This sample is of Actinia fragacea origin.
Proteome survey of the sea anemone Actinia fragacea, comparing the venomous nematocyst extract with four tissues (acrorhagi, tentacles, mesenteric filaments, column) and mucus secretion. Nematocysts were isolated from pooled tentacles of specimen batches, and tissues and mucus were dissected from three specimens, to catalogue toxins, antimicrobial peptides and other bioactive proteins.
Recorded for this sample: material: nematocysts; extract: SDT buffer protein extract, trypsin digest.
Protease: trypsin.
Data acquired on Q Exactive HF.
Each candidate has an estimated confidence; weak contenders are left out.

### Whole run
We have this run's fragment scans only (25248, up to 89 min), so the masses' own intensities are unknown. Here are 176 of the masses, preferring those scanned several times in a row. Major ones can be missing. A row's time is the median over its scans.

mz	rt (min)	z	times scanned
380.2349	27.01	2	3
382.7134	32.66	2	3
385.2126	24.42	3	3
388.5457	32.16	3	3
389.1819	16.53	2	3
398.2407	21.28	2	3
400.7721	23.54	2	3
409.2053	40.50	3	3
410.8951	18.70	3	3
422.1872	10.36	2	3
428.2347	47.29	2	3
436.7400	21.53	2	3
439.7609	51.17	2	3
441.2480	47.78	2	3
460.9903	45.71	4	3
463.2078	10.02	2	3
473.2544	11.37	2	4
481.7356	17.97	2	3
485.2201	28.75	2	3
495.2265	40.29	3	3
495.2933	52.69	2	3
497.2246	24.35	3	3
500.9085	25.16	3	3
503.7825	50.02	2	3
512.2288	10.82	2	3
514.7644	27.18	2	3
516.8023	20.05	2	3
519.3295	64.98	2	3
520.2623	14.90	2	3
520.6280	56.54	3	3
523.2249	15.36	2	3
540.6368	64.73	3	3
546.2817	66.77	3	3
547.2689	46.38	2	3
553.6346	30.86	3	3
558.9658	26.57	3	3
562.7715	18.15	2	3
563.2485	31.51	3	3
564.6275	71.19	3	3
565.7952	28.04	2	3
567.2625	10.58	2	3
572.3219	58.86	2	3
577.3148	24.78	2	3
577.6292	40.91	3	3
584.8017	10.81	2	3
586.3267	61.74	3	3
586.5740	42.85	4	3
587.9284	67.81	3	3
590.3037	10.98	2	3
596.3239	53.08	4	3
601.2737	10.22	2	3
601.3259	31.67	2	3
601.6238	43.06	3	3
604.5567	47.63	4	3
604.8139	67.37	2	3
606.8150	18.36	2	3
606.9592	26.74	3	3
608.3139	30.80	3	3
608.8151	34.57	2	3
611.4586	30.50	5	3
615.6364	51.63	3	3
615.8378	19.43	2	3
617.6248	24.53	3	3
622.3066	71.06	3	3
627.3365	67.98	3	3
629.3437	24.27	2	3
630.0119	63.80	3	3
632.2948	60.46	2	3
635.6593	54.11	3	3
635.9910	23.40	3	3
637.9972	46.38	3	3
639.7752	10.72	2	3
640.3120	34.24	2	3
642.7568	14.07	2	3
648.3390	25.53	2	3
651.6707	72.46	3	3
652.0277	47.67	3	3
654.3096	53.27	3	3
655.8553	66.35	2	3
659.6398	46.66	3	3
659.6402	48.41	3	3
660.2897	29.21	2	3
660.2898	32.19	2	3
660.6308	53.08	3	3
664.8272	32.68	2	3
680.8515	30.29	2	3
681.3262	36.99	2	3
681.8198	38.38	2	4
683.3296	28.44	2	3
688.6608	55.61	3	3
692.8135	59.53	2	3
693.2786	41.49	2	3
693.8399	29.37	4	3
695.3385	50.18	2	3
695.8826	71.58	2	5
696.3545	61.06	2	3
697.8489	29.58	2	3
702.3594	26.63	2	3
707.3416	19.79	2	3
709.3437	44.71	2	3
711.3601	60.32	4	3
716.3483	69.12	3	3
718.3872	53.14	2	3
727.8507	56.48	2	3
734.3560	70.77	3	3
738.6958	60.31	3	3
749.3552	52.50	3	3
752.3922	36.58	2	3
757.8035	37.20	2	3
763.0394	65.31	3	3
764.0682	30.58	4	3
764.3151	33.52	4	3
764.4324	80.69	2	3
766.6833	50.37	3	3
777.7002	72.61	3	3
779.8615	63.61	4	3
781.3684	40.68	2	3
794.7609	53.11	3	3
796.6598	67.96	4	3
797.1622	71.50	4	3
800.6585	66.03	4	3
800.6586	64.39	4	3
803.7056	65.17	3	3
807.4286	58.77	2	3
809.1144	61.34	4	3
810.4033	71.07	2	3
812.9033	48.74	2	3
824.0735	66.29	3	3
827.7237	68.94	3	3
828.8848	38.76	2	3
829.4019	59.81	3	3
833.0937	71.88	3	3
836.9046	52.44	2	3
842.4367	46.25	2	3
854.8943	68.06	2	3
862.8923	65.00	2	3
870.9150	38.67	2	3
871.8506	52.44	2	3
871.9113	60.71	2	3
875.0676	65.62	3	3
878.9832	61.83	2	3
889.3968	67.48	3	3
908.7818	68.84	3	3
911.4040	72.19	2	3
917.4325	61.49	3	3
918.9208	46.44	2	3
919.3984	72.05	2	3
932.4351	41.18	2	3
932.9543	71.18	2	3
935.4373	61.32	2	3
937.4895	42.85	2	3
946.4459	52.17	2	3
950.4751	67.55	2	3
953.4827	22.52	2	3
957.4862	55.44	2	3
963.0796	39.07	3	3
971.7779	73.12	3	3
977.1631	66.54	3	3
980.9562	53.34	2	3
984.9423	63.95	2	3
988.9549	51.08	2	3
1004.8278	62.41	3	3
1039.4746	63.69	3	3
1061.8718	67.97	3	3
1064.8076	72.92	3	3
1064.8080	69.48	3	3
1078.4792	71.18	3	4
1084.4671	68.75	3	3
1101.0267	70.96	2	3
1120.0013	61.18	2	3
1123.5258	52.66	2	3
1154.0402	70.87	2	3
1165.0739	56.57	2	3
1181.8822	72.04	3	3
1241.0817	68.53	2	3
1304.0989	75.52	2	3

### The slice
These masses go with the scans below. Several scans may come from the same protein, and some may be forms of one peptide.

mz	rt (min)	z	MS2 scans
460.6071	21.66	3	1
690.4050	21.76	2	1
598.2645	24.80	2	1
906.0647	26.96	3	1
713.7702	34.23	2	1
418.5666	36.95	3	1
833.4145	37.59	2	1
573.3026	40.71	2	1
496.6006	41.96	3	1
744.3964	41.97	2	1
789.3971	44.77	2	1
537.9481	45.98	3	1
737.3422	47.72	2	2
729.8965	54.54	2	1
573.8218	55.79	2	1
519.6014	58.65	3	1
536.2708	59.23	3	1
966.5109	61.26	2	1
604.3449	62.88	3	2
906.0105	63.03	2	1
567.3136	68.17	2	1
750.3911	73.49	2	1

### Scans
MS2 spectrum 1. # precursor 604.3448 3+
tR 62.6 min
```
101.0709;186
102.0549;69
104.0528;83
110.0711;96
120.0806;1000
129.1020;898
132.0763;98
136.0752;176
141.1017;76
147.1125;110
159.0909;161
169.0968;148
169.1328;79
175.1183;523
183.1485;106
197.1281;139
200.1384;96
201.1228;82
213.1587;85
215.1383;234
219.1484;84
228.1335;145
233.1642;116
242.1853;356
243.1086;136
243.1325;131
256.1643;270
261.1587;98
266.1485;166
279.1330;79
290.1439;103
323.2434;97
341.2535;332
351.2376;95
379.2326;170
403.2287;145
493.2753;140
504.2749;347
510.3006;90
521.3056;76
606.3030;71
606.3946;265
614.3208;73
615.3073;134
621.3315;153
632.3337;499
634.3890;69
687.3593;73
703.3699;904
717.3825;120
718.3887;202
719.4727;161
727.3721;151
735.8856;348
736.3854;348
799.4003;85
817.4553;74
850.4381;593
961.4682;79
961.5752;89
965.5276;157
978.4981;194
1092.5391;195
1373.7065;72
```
Fragment assignments:
175.1183,y1
290.1439,y2
403.2287,y3
504.2749,y4
632.3337,y5
703.3699,y6
850.4381,y7
978.4981,y8
1092.5391,y9
1373.7065,y12
687.3593,y12²⁺
735.8856,y13²⁺
242.1853,b2
341.2535,b3
606.3946,b6
719.4727,b7
961.5752,b9
614.3208,y5-H2O
615.3073,y5-NH3
961.4682,y8-NH3
727.3721,y13-NH3²⁺
323.2434,b3-H2O
351.2376,b7-H2O²⁺
141.1017,internal PA-CO
169.0968,internal PA
169.1328,internal VP-CO
197.1281,internal VP
200.1384,internal IN-CO
215.1383,internal TL
228.1335,internal IN
243.1086,internal NQ
266.1485,internal PPA
379.2326,internal PPAI
493.2753,internal PPAIN
621.3315,internal PPAINQ
101.0709,immonium Q
120.0806,immonium F
736.3854,y13²⁺ 13C
Candidate: LKVPPAINQFAQTLDR (99%)

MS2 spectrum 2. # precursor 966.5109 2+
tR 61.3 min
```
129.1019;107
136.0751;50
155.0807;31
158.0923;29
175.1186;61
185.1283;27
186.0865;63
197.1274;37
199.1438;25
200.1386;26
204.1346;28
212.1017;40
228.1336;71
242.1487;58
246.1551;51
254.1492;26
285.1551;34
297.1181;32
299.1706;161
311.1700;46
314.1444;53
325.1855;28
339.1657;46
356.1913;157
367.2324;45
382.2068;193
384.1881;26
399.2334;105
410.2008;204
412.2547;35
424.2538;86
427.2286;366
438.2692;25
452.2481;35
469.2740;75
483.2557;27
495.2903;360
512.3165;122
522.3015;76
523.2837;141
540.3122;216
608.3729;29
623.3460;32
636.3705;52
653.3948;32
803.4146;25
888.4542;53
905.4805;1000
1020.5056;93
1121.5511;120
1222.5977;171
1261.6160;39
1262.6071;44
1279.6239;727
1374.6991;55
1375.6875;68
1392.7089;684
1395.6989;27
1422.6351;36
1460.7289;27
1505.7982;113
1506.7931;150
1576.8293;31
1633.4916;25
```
Fragment assignments:
175.1186,y1
246.1551,y2
522.3015,y4
623.3460,y5
905.4805,y8
1020.5056,y9
1121.5511,y10
1222.5977,y11
1279.6239,y12
1392.7089,y13
1505.7982,y14
1576.8293,y15
242.1487,b3
356.1913,b4
427.2286,b5
540.3122,b6
653.3948,b7
158.0923,y1-NH3
888.4542,y8-NH3
1261.6160,y12-H2O
1262.6071,y12-NH3
1374.6991,y13-H2O
1375.6875,y13-NH3
339.1657,b4-NH3
410.2008,b5-NH3
523.2837,b6-NH3
636.3705,b7-NH3
399.2334,a5
512.3165,a6
185.1283,internal AI
186.0865,internal NA
200.1386,internal LN-CO
212.1017,internal PN
228.1336,internal LN
285.1551,internal GLN
299.1706,internal LNA
384.1881,internal PNAT
412.2547,internal LNAI
136.0751,immonium Y
1506.7931,y14 13C
Candidate: AGLNAIIGTTDPNATYIAR (99%)

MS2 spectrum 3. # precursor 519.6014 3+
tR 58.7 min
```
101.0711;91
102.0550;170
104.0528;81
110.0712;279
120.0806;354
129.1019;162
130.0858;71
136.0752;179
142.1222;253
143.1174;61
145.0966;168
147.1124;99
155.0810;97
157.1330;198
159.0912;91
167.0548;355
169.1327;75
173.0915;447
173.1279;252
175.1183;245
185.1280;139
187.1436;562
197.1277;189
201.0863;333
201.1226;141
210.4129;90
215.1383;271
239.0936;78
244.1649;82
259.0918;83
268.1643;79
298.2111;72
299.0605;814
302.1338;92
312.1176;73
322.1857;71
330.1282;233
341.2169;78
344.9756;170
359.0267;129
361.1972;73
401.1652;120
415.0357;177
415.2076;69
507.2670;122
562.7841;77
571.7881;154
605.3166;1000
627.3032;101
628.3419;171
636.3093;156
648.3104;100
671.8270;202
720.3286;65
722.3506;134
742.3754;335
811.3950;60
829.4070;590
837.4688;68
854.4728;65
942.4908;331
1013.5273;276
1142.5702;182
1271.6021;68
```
Fragment assignments:
175.1183,y1
322.1857,y2
605.3166,y4
742.3754,y5
829.4070,y6
415.2076,y6²⁺
942.4908,y7
1013.5273,y8
507.2670,y8²⁺
1142.5702,y9
571.7881,y9²⁺
1271.6021,y10
636.3093,y10²⁺
671.8270,y11²⁺
722.3506,y12²⁺
215.1383,b2
811.3950,y6-H2O
562.7841,y9-H2O²⁺
627.3032,y10-H2O²⁺
197.1277,b2-H2O
268.1643,b3-H2O
187.1436,a2
145.0966,internal TA-CO
155.0810,internal TA-H2O
157.1330,internal AL-CO
173.0915,internal TA
173.1279,internal LS-CO
185.1280,internal AL
201.0863,internal AE
201.1226,internal LS
259.0918,internal EE
302.1338,internal TAE
312.1176,internal AEE-H2O
330.1282,internal AEE
401.1652,internal AEEA
102.0550,immonium E
110.0712,immonium H
120.0806,immonium F
159.0912,immonium W
Candidate: ITAEEALSHPWFR (99%)

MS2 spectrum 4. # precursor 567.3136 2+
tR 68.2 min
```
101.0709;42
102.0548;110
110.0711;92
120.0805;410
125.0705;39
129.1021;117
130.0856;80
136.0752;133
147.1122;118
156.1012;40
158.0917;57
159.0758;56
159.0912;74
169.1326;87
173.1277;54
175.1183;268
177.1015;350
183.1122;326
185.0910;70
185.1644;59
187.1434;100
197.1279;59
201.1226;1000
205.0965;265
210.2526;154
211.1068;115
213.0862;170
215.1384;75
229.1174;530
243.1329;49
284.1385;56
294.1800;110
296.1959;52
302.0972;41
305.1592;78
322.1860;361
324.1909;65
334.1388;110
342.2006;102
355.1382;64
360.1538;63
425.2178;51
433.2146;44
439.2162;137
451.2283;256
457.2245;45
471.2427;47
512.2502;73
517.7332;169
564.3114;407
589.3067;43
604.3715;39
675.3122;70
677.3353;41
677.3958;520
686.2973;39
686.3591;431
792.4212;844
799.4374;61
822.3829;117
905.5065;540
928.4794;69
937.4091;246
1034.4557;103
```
Fragment assignments:
175.1183,y1
322.1860,y2
451.2283,y3
564.3114,y4
677.3958,y5
792.4212,y6
905.5065,y7
229.1174,b2
342.2006,b3
457.2245,b4
158.0917,y1-NH3
305.1592,y2-NH3
433.2146,y3-H2O
211.1068,b2-H2O
324.1909,b3-H2O
439.2162,b4-H2O
102.0548,a1
201.1226,a2
215.1384,internal IE-CO
243.1329,internal IE
471.2427,internal DLIE
120.0805,immonium F
Candidate: EVIDLIEFR (99%)

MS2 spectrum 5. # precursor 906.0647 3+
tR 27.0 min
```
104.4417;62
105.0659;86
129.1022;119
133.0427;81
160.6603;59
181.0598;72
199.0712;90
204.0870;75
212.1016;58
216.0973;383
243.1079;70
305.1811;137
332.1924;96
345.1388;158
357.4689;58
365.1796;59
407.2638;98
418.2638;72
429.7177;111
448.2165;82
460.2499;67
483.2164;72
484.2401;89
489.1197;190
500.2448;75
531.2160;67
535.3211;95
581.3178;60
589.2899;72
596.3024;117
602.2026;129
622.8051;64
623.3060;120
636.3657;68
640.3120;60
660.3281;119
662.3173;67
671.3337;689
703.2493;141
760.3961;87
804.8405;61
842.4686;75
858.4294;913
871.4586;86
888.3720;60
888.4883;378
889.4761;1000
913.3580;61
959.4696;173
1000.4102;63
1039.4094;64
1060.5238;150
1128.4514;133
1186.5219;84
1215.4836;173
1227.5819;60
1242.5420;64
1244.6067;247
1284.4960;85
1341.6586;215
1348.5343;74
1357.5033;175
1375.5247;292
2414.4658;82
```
Fragment assignments:
332.1924,y3
460.2499,y4
589.2899,y5
660.3281,y6
858.4294,y8
429.7177,y8²⁺
959.4696,y9
1060.5238,y10
1244.6067,y12
622.8051,y12²⁺
1341.6586,y13
671.3337,y13²⁺
1186.5219,y21²⁺
216.0973,b2
345.1388,b3
531.2160,b4
1128.4514,b9
1215.4836,b10
1375.5247,b11
129.1022,y1-H2O
1227.5819,y12-NH3
199.0712,b2-NH3
1357.5033,b11-H2O
243.1079,internal QN
484.2401,internal PPSTT
133.0427,immonium C(cam)
Candidate: SQEWTETHESC(+57.02)PPSTTPTAEQNAK (99%)

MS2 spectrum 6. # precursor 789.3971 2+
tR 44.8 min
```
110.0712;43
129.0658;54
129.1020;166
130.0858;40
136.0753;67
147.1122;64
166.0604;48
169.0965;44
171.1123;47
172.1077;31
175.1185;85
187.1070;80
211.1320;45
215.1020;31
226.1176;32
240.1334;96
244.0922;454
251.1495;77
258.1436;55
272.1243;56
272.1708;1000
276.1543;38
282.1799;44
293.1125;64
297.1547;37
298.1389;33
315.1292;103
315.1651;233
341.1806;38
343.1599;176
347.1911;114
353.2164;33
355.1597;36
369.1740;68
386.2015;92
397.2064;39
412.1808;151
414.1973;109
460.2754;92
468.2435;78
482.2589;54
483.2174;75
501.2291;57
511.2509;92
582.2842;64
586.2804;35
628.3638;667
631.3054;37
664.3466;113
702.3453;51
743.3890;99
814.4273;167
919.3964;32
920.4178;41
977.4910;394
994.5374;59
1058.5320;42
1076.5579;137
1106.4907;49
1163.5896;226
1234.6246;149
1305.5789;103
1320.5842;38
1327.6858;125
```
Fragment assignments:
147.1122,y1
276.1543,y2
347.1911,y3
460.2754,y4
628.3638,y6
743.3890,y7
814.4273,y8
977.4910,y9
1076.5579,y10
1163.5896,y11
1234.6246,y12
129.0658,b2
244.0922,b3
343.1599,b4
414.1973,b5
501.2291,b6
129.1020,y1-H2O
130.0858,y1-NH3
258.1436,y2-H2O
483.2174,b6-H2O
582.2842,b7-H2O
315.1651,a4
386.2015,a5
169.0965,internal PA
171.1123,internal VA
187.1070,internal SV
215.1020,internal DV
272.1243,internal GDV
282.1799,internal PAL
353.2164,internal PALA
355.1597,internal ADPA
397.2064,internal DPAL
482.2589,internal PALAE
136.0753,immonium Y
Candidate: AGDVASVYADPALAEK via the M+1 peak (99%)

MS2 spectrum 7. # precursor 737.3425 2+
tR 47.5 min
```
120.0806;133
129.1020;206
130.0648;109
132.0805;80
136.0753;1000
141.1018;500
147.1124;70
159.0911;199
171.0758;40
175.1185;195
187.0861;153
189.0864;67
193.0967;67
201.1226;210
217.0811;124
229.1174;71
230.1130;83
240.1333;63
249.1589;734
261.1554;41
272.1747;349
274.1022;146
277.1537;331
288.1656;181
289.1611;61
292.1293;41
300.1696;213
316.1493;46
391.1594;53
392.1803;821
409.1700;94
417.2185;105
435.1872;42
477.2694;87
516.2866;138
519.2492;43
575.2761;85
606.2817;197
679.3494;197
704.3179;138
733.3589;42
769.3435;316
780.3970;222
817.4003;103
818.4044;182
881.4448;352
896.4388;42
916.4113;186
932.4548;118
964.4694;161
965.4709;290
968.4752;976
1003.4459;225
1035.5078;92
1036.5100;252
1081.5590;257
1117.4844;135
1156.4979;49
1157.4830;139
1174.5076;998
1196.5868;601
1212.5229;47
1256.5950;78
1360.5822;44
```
Fragment assignments: none
Candidate: unknown

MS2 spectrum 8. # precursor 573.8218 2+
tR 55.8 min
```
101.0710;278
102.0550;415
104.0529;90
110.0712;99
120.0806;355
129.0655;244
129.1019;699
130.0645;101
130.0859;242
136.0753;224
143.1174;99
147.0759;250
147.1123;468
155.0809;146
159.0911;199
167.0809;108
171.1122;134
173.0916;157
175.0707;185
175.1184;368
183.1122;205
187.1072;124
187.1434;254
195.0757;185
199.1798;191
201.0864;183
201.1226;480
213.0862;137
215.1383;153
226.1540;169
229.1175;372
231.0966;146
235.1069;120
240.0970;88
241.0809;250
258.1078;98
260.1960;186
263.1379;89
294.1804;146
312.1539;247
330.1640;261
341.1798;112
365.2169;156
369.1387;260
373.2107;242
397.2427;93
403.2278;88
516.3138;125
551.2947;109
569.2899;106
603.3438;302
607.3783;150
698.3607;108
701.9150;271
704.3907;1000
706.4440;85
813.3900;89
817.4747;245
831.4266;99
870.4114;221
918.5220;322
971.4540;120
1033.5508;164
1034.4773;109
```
Fragment assignments:
175.1184,y1
403.2278,y3
516.3138,y4
603.3438,y5
704.3907,y6
817.4747,y7
918.5220,y8
1033.5508,y9
229.1175,b2
330.1640,b3
312.1539,b3-H2O
201.1226,a2
Candidate: LDTITSIIDR (99%)

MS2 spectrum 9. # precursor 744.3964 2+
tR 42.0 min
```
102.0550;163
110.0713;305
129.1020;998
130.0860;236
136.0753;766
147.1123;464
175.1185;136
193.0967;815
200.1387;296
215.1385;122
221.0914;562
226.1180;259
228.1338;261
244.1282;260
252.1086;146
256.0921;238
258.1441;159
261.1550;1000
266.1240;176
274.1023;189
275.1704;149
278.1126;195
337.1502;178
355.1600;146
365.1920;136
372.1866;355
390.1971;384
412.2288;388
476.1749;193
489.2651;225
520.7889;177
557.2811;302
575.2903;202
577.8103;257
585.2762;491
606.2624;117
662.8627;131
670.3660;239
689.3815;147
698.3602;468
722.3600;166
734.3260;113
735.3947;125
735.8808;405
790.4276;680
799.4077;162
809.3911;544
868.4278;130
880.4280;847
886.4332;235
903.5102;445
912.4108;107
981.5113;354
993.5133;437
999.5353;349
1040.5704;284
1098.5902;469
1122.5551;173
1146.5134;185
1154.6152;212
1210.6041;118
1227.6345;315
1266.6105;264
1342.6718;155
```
Fragment assignments:
147.1123,y1
689.3815,y6
790.4276,y7
903.5102,y8
1040.5704,y9
520.7889,y9²⁺
1154.6152,y10
577.8103,y10²⁺
662.8627,y12²⁺
221.0914,b2
585.2762,b5
698.3602,b6
799.4077,b7
129.1020,y1-H2O
130.0860,y1-NH3
193.0967,a2
557.2811,a5
670.3660,a6
735.3947,precursor-H2O²⁺
735.8808,precursor-NH3²⁺
365.1920,internal INH
110.0713,immonium H
136.0753,immonium Y
Candidate: YGINHITGLVE(+57.02)SK (70%)

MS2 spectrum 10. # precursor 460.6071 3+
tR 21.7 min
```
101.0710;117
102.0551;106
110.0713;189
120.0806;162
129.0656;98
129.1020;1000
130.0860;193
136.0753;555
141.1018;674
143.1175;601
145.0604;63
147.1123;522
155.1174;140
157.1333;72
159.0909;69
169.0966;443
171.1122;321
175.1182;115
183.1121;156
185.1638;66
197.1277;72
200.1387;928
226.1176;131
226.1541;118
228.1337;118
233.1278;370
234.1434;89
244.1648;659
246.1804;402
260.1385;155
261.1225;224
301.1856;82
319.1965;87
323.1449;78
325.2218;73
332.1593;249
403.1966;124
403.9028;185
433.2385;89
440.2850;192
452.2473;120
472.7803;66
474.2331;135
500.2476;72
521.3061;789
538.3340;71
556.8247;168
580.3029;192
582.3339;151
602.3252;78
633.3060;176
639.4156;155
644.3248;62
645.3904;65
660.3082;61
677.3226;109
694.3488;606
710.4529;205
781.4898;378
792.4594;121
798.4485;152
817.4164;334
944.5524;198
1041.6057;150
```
Fragment assignments:
147.1123,y1
244.1648,y2
440.2850,y4
639.4156,y6
710.4529,y7
781.4898,y8
944.5524,y9
472.7803,y9²⁺
1041.6057,y10
521.3061,y10²⁺
556.8247,y11²⁺
403.9028,y12³⁺
171.1122,b2
129.1020,y1-H2O
130.0860,y1-NH3
226.1541,y2-H2O
325.2218,y3-H2O
143.1175,a2
332.1593,internal APY
403.1966,internal APYA
474.2331,internal PYAAA
500.2476,internal PAPYA
602.3252,internal PYAAAK
136.0753,immonium Y
Candidate: VAPAPYAAAKPVPK (99%)

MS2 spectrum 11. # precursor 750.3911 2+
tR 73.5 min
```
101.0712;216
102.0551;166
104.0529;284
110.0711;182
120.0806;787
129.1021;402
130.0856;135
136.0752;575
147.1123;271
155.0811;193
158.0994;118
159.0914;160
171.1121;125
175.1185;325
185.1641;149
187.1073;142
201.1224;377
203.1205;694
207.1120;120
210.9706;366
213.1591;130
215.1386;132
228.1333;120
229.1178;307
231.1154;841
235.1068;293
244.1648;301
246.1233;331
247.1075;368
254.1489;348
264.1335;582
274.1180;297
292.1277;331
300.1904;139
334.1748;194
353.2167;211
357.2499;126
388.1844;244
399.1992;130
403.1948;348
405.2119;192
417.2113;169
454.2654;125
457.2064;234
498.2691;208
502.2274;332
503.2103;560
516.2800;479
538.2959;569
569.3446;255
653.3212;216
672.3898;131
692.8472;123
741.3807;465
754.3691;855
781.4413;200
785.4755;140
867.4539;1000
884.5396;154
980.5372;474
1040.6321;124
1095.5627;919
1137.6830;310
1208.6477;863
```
Fragment assignments:
175.1185,y1
538.2959,y4
653.3212,y5
754.3691,y6
867.4539,y7
980.5372,y8
1095.5627,y9
1208.6477,y10
292.1277,b2
405.2119,b3
274.1180,b2-H2O
388.1844,b3-NH3
502.2274,b4-H2O
503.2103,b4-NH3
101.0712,a1
264.1335,a2
741.3807,precursor-H2O²⁺
201.1224,internal SI
215.1386,internal LT
229.1178,internal LD
136.0752,immonium Y
Candidate: QYLDLLTDSIYR (99%)

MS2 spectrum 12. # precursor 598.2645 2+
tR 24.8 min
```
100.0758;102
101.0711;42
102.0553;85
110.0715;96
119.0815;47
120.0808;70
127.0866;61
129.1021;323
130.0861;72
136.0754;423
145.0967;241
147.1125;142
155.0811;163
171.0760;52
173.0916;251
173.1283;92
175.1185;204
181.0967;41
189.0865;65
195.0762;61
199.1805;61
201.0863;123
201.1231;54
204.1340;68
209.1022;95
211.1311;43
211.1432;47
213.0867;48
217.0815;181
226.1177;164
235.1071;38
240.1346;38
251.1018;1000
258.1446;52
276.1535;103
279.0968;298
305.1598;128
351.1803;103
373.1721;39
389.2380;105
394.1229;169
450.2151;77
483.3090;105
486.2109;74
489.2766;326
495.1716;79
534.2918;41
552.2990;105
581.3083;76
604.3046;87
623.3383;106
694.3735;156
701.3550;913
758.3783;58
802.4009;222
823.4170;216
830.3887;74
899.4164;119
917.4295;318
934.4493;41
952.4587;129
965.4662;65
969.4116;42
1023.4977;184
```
Fragment assignments:
175.1185,y1
489.2766,y5
604.3046,y6
701.3550,y7
351.1803,y7²⁺
802.4009,y8
917.4295,y9
279.0968,b2
394.1229,b3
495.1716,b4
899.4164,y9-H2O
450.2151,y9-H2O²⁺
251.1018,a2
189.0865,internal DT-CO
213.0867,internal PD
217.0815,internal DT
240.1346,internal TGV-H2O
258.1446,internal TGV
136.0754,immonium Y
Candidate: DYDTPDGTGVR (99%)

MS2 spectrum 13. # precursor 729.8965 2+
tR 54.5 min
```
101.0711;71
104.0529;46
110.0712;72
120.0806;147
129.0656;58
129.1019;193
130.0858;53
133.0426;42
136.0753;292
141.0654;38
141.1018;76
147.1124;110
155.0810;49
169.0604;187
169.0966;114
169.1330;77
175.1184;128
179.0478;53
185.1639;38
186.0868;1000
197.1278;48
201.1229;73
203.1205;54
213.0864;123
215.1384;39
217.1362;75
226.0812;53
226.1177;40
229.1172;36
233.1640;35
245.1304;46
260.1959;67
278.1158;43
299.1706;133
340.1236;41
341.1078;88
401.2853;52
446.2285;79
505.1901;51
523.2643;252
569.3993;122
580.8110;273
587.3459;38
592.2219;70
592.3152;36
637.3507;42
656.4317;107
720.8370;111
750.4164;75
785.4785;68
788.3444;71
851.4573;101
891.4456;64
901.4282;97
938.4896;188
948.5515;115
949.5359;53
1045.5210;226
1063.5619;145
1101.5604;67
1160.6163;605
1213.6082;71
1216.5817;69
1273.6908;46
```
Fragment assignments:
147.1124,y1
260.1959,y2
569.3993,y5
656.4317,y6
785.4785,y7
1063.5619,y9
1160.6163,y10
580.8110,y10²⁺
1273.6908,y11
637.3507,y11²⁺
186.0868,b2
299.1706,b3
129.1019,y1-H2O
130.0858,y1-NH3
169.0604,b2-NH3
169.1330,internal PV-CO
197.1278,internal PV
213.0864,internal PD
505.1901,internal PDYE
592.2219,internal PDYES
101.0711,immonium Q
136.0753,immonium Y
Candidate: GQLPDYESPVILK (99%)

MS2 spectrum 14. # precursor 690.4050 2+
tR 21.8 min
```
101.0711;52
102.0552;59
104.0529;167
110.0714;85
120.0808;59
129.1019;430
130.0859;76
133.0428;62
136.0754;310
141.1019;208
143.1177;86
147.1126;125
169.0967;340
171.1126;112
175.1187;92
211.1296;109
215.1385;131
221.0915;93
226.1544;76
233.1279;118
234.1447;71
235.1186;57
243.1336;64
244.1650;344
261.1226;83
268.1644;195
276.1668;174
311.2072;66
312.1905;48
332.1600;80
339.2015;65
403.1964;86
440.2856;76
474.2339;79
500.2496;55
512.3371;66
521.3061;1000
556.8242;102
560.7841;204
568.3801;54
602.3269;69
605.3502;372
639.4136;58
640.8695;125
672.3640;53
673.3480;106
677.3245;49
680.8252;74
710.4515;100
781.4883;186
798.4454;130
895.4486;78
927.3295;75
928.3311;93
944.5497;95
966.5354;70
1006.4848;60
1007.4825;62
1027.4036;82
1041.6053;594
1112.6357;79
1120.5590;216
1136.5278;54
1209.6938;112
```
The same neutral mass as scan 10, in a different charge state and at about the same time. The peaks in common include that scan's y4, y6, y7, y8, y9, y10, y10²⁺ and y11²⁺.
Fragment assignments:
147.1126,y1
244.1650,y2
440.2856,y4
568.3801,y5
639.4136,y6
710.4515,y7
781.4883,y8
944.5497,y9
1041.6053,y10
521.3061,y10²⁺
1112.6357,y11
556.8242,y11²⁺
1209.6938,y12
605.3502,y12²⁺
640.8695,y13²⁺
171.1126,b2
268.1644,b3
339.2015,b4
129.1019,y1-H2O
130.0859,y1-NH3
226.1544,y2-H2O
143.1177,a2
311.2072,a4
141.1019,internal AP-CO
169.0967,internal AP
233.1279,internal PY-CO
261.1226,internal PY
332.1600,internal APY
403.1964,internal APYA
474.2339,internal PYAAA
500.2496,internal PAPYA
602.3269,internal PYAAAK
136.0754,immonium Y
Candidate: VAPAPYAAAKPVPK (99%)

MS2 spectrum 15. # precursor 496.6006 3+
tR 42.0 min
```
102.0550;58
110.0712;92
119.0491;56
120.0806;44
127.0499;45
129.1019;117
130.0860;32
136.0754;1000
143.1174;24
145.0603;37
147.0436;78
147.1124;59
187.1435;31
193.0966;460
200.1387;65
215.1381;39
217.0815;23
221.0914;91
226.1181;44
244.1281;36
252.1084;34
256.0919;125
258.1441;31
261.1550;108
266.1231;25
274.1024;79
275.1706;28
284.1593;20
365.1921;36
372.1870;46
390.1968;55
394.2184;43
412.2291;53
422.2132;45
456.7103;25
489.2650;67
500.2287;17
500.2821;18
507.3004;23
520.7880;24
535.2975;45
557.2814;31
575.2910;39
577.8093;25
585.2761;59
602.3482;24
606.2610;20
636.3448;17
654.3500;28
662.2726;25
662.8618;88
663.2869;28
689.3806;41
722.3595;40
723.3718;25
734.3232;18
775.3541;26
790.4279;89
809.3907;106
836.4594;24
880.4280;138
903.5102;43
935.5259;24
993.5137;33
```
Fragment assignments:
147.1124,y1
689.3806,y6
790.4279,y7
903.5102,y8
520.7880,y9²⁺
577.8093,y10²⁺
662.8618,y12²⁺
221.0914,b2
585.2761,b5
129.1019,y1-H2O
130.0860,y1-NH3
654.3500,y12-NH3²⁺
193.0966,a2
557.2814,a5
187.1435,internal IT-CO
215.1381,internal IT
252.1084,internal NH
256.0919,internal E(+57.02)S-H2O
274.1024,internal E(+57.02)S
365.1921,internal INH
422.2132,internal GINH
110.0712,immonium H
136.0754,immonium Y
Candidate: YGINHITGLVE(+57.02)SK (70%)

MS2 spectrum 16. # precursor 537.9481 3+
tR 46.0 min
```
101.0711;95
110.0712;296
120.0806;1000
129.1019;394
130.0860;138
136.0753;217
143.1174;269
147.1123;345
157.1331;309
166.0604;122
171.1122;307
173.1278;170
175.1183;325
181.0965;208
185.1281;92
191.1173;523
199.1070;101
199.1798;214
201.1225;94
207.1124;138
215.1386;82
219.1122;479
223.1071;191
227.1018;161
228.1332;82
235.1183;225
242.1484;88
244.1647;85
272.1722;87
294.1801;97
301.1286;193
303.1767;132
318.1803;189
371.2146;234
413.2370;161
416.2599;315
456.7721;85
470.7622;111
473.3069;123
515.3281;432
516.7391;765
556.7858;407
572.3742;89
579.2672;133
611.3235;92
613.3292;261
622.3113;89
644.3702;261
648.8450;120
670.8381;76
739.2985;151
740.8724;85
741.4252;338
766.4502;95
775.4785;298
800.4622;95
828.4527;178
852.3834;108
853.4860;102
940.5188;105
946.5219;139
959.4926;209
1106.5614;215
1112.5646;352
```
Fragment assignments:
175.1183,y1
303.1767,y2
416.2599,y3
515.3281,y4
644.3702,y5
741.4252,y6
371.2146,y6²⁺
828.4527,y7
959.4926,y8
1106.5614,y9
622.3113,y10²⁺
670.8381,y11²⁺
171.1122,b2
740.8724,y13-H2O²⁺
143.1174,a2
244.1647,a3
101.0711,immonium Q
110.0712,immonium H
120.0806,immonium F
Candidate: LGTPHFMSPEVIQR (99%)

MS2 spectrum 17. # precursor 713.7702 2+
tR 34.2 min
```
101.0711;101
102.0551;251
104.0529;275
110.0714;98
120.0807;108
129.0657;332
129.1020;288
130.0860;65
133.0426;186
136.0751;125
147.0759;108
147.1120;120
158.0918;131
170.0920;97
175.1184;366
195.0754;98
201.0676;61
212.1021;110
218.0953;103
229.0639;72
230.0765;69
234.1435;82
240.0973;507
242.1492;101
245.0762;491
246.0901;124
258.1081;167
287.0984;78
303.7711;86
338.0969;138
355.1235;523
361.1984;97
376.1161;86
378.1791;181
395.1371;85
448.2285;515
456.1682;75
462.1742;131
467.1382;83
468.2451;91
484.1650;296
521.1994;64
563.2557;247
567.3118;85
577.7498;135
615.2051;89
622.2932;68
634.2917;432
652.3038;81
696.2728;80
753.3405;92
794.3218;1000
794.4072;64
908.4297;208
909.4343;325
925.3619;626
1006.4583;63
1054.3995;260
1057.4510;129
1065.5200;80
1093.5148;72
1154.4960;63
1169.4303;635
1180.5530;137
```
Fragment assignments:
175.1184,y1
361.1984,y2
448.2285,y3
563.2557,y4
634.2917,y5
794.3218,y6
925.3619,y7
1054.3995,y8
1169.4303,y9
258.1081,b2
158.0918,y1-NH3
240.0973,b2-H2O
355.1235,b3-H2O
484.1650,b4-H2O
615.2051,b5-H2O
102.0551,a1
245.0762,internal DE
376.1161,internal DEM
101.0711,immonium Q
104.0529,immonium M
133.0426,immonium C(cam)
Candidate: EQDEMC(+57.02)ADSWR (99%)

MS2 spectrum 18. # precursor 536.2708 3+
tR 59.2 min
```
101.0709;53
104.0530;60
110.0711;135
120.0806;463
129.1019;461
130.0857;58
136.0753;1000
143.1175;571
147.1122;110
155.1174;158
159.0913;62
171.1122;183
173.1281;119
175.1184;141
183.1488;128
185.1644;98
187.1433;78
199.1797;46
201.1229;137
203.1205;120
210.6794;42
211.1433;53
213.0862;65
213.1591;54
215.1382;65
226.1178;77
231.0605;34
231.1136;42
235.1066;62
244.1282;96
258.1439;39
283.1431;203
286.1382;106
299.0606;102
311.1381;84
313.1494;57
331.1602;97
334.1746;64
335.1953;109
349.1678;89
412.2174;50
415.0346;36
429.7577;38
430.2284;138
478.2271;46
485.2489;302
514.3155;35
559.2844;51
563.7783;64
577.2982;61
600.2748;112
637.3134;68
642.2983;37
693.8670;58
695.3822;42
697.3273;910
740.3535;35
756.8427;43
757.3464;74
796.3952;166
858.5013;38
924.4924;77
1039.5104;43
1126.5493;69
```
Fragment assignments:
175.1184,y1
485.2489,y3
600.2748,y4
697.3273,y5
349.1678,y5²⁺
796.3952,y6
924.4924,y7
1039.5104,y8
1126.5493,y9
563.7783,y9²⁺
637.3134,y10²⁺
171.1122,b2
334.1746,b3
143.1175,a2
213.0862,internal PD
235.1066,internal FS
244.1282,internal DK
283.1431,internal YF-CO
311.1381,internal YF
313.1494,internal SDK-H2O
331.1602,internal SDK
430.2284,internal SDKV
478.2271,internal FSDK
120.0806,immonium F
136.0753,immonium Y
Candidate: GLYFSDKVPDFYR (99%)

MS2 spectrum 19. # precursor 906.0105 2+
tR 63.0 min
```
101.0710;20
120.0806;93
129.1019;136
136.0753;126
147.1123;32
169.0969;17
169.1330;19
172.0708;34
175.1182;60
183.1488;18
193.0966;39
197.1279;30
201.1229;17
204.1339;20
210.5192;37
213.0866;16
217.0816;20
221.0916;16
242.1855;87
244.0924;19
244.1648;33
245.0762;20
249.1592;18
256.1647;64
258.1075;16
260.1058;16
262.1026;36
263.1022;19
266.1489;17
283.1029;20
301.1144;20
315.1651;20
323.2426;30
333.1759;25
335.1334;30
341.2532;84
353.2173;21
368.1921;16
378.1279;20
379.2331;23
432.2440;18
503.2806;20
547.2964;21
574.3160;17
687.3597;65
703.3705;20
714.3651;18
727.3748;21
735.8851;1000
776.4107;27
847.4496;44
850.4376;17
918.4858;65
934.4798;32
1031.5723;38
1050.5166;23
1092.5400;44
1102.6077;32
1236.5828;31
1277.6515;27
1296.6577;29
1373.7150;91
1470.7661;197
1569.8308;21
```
Same neutral mass as scan 1, at another charge and at about the same time. Recurring here: scan 1's b3, y1, y6, y7, y9, y12, y12²⁺ and y13²⁺.
Fragment assignments:
175.1182,y1
703.3705,y6
850.4376,y7
1092.5400,y9
1373.7150,y12
687.3597,y12²⁺
1470.7661,y13
735.8851,y13²⁺
1569.8308,y14
242.1855,b2
341.2532,b3
727.3748,y13-NH3²⁺
776.4107,y14-H2O²⁺
323.2426,b3-H2O
169.0969,internal PA
169.1330,internal VP-CO
197.1279,internal VP
266.1489,internal PPA
379.2331,internal PPAI
101.0710,immonium Q
120.0806,immonium F
Candidate: LKVPPAINQFAQTLDR (90%)

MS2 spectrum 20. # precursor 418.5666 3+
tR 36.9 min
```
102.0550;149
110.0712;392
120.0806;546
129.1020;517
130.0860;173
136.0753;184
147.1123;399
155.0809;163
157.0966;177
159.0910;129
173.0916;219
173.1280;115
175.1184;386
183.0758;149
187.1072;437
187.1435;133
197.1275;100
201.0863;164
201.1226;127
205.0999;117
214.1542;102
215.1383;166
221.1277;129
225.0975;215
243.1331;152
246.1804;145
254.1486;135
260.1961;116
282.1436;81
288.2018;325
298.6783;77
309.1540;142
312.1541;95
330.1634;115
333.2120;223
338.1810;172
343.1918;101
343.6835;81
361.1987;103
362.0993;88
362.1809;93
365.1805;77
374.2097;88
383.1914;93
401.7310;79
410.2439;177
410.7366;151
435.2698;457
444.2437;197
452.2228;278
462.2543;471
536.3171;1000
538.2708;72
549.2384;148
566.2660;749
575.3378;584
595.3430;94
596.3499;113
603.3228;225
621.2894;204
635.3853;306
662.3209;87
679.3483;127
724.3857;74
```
Fragment assignments:
147.1123,y1
246.1804,y2
333.2120,y3
462.2543,y4
575.3378,y5
401.7310,y7²⁺
225.0975,b2
338.1810,b3
452.2228,b4
566.2660,b5
679.3483,b6
129.1020,y1-H2O
130.0860,y1-NH3
444.2437,y4-H2O
549.2384,b5-NH3
662.3209,b6-NH3
538.2708,a5
312.1541,internal IES-H2O
330.1634,internal IES
102.0550,immonium E
110.0712,immonium H
Candidate: HSLNNLIESVK (99%)

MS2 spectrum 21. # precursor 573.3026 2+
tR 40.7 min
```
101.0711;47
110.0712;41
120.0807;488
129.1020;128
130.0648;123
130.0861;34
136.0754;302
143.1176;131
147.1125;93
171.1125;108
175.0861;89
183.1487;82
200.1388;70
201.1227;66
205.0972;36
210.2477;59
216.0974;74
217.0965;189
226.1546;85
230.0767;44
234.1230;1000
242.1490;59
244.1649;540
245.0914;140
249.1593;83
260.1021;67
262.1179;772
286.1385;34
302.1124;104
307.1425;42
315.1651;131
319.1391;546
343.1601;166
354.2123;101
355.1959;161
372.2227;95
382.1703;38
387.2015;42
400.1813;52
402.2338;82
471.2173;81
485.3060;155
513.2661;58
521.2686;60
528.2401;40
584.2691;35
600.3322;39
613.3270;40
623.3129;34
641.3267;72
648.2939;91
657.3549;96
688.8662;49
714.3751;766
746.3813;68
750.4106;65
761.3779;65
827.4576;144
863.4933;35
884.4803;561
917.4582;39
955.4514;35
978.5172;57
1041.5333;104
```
Fragment assignments:
147.1125,y1
244.1649,y2
372.2227,y3
485.3060,y4
600.3322,y5
657.3549,y6
714.3751,y7
827.4576,y8
884.4803,y9
262.1179,b2
319.1391,b3
129.1020,y1-H2O
130.0861,y1-NH3
226.1546,y2-H2O
354.2123,y3-H2O
355.1959,y3-NH3
245.0914,b2-NH3
302.1124,b3-NH3
234.1230,a2
143.1176,internal GI-CO
171.1125,internal GI
205.0972,internal FG
230.0767,internal GGD
242.1490,internal IQ
286.1385,internal GDI
343.1601,internal IGGD
101.0711,immonium Q
120.0807,immonium F
Candidate: NFGIGGDIQPK (99%)

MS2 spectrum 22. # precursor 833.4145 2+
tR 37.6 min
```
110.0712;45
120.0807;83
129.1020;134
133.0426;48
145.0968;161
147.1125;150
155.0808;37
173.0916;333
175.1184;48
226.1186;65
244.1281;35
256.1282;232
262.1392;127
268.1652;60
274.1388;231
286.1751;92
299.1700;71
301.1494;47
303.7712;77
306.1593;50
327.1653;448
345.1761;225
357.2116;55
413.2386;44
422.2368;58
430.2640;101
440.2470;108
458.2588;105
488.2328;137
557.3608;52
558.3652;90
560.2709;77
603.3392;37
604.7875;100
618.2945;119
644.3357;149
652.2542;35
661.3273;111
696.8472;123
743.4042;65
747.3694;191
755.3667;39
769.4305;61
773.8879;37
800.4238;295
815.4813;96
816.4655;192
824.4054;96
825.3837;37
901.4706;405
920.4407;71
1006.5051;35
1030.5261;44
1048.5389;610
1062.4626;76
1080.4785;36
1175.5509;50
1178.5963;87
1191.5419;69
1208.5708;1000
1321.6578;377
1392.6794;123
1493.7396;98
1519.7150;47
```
Fragment assignments:
147.1125,y1
262.1392,y2
488.2328,y4
644.3357,y5
743.4042,y6
800.4238,y7
901.4706,y8
1048.5389,y9
1208.5708,y10
604.7875,y10²⁺
1321.6578,y11
661.3273,y11²⁺
1392.6794,y12
696.8472,y12²⁺
1493.7396,y13
747.3694,y13²⁺
173.0916,b2
274.1388,b3
345.1761,b4
458.2588,b5
618.2945,b6
1178.5963,b11
1519.7150,b14
129.1020,y1-H2O
244.1281,y2-H2O
1030.5261,y9-H2O
1191.5419,y10-NH3
773.8879,y14-H2O²⁺
155.0808,b2-H2O
256.1282,b3-H2O
327.1653,b4-H2O
440.2470,b5-H2O
145.0968,a2
430.2640,a5
824.4054,precursor-H2O²⁺
268.1652,internal TAL-H2O
286.1751,internal TAL
357.2116,internal ATAL
120.0807,immonium F
133.0426,immonium C(cam)
Candidate: TATALC(+57.02)FTGVRPEDK (99%)

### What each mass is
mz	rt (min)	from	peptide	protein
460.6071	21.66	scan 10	VAPAPYAAAKPVPK	60S ribosomal protein L7a (A0A6P8I3M9)
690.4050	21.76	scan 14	VAPAPYAAAKPVPK	60S ribosomal protein L7a (A0A6P8I3M9)
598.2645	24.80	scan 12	DYDTPDGTGVR	UDP-glucose 4-epimerase (A0A6P8H534)
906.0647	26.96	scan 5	SQEWTETHESC(+57.02)PPSTTPTAEQNAK	Peripheral plasma membrane protein CASK-like (A0A6P8I282)
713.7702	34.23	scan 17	EQDEMC(+57.02)ADSWR	UDP-glucose 4-epimerase (A0A6P8H534)
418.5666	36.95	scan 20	HSLNNLIESVK	60S ribosomal protein L7a (A0A6P8I3M9)
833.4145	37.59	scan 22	TATALC(+57.02)FTGVRPEDK	60S ribosomal protein L7a (A0A6P8I3M9)
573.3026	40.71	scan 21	NFGIGGDIQPK	60S ribosomal protein L7a (A0A6P8I3M9)
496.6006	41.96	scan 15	YGINHITGLVE(+57.02)SK (uncertain)	60S ribosomal protein L7a (A0A6P8I3M9), if the peptide is right
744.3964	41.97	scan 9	YGINHITGLVE(+57.02)SK (uncertain)	60S ribosomal protein L7a (A0A6P8I3M9), if the peptide is right
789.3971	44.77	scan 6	AGDVASVYADPALAEK via the M+1 peak	UDP-glucose 4-epimerase (A0A6P8H534)
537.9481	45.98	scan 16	LGTPHFMSPEVIQR	Peripheral plasma membrane protein CASK-like (A0A6P8I282)
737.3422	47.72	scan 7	unknown	-
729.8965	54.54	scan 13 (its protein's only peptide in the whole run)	GQLPDYESPVILK	Developmentally-regulated GTP-binding protein 1-like isoform X1 (A0A6P8HZJ7) (rests on one peptide)
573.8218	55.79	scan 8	LDTITSIIDR	Peripheral plasma membrane protein CASK-like (A0A6P8I282)
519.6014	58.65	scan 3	ITAEEALSHPWFR	Peripheral plasma membrane protein CASK-like (A0A6P8I282)
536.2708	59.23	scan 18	GLYFSDKVPDFYR	Uncharacterized protein LOC116302014 (A0A6P8IJH7)
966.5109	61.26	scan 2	AGLNAIIGTTDPNATYIAR	Uncharacterized protein LOC116302014 (A0A6P8IJH7)
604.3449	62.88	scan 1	LKVPPAINQFAQTLDR	60S ribosomal protein L7a (A0A6P8I3M9)
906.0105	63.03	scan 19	LKVPPAINQFAQTLDR	60S ribosomal protein L7a (A0A6P8I3M9)
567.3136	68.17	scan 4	EVIDLIEFR	Peripheral plasma membrane protein CASK-like (A0A6P8I282)
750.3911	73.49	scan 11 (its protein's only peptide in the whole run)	QYLDLLTDSIYR	Carboxylic ester hydrolase (A0A6P8ILA6) (rests on one peptide)

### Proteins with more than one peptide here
- Scans 1, 10, 14, 19, 20, 21 and 22: 5 peptides of 60S ribosomal protein L7a (LOC116298215, A0A6P8I3M9, Actinia tenebrosa). These scans cover residues 12-25, 38-48, 74-89 and 198-223 of its 263 residues. Scans 9 and 15 may belong here too.
- Scans 2 and 18: 2 peptides of Uncharacterized protein LOC116302014 (LOC116302014, A0A6P8IJH7, Actinia tenebrosa). These scans cover residues 43-55 and 131-149 of its 246 residues.
- Scans 3, 4, 5, 8 and 16: 5 peptides of Peripheral plasma membrane protein CASK-like (LOC116295316, A0A6P8I282, Actinia tenebrosa). These scans cover residues 177-190, 262-274, 386-418 and 783-792 of its 902 residues.
- Scans 6, 12 and 17: 3 peptides of UDP-glucose 4-epimerase (LOC116288782, A0A6P8H534, Actinia tenebrosa). These scans cover residues 229-239, 301-316 and 325-335 of its 345 residues.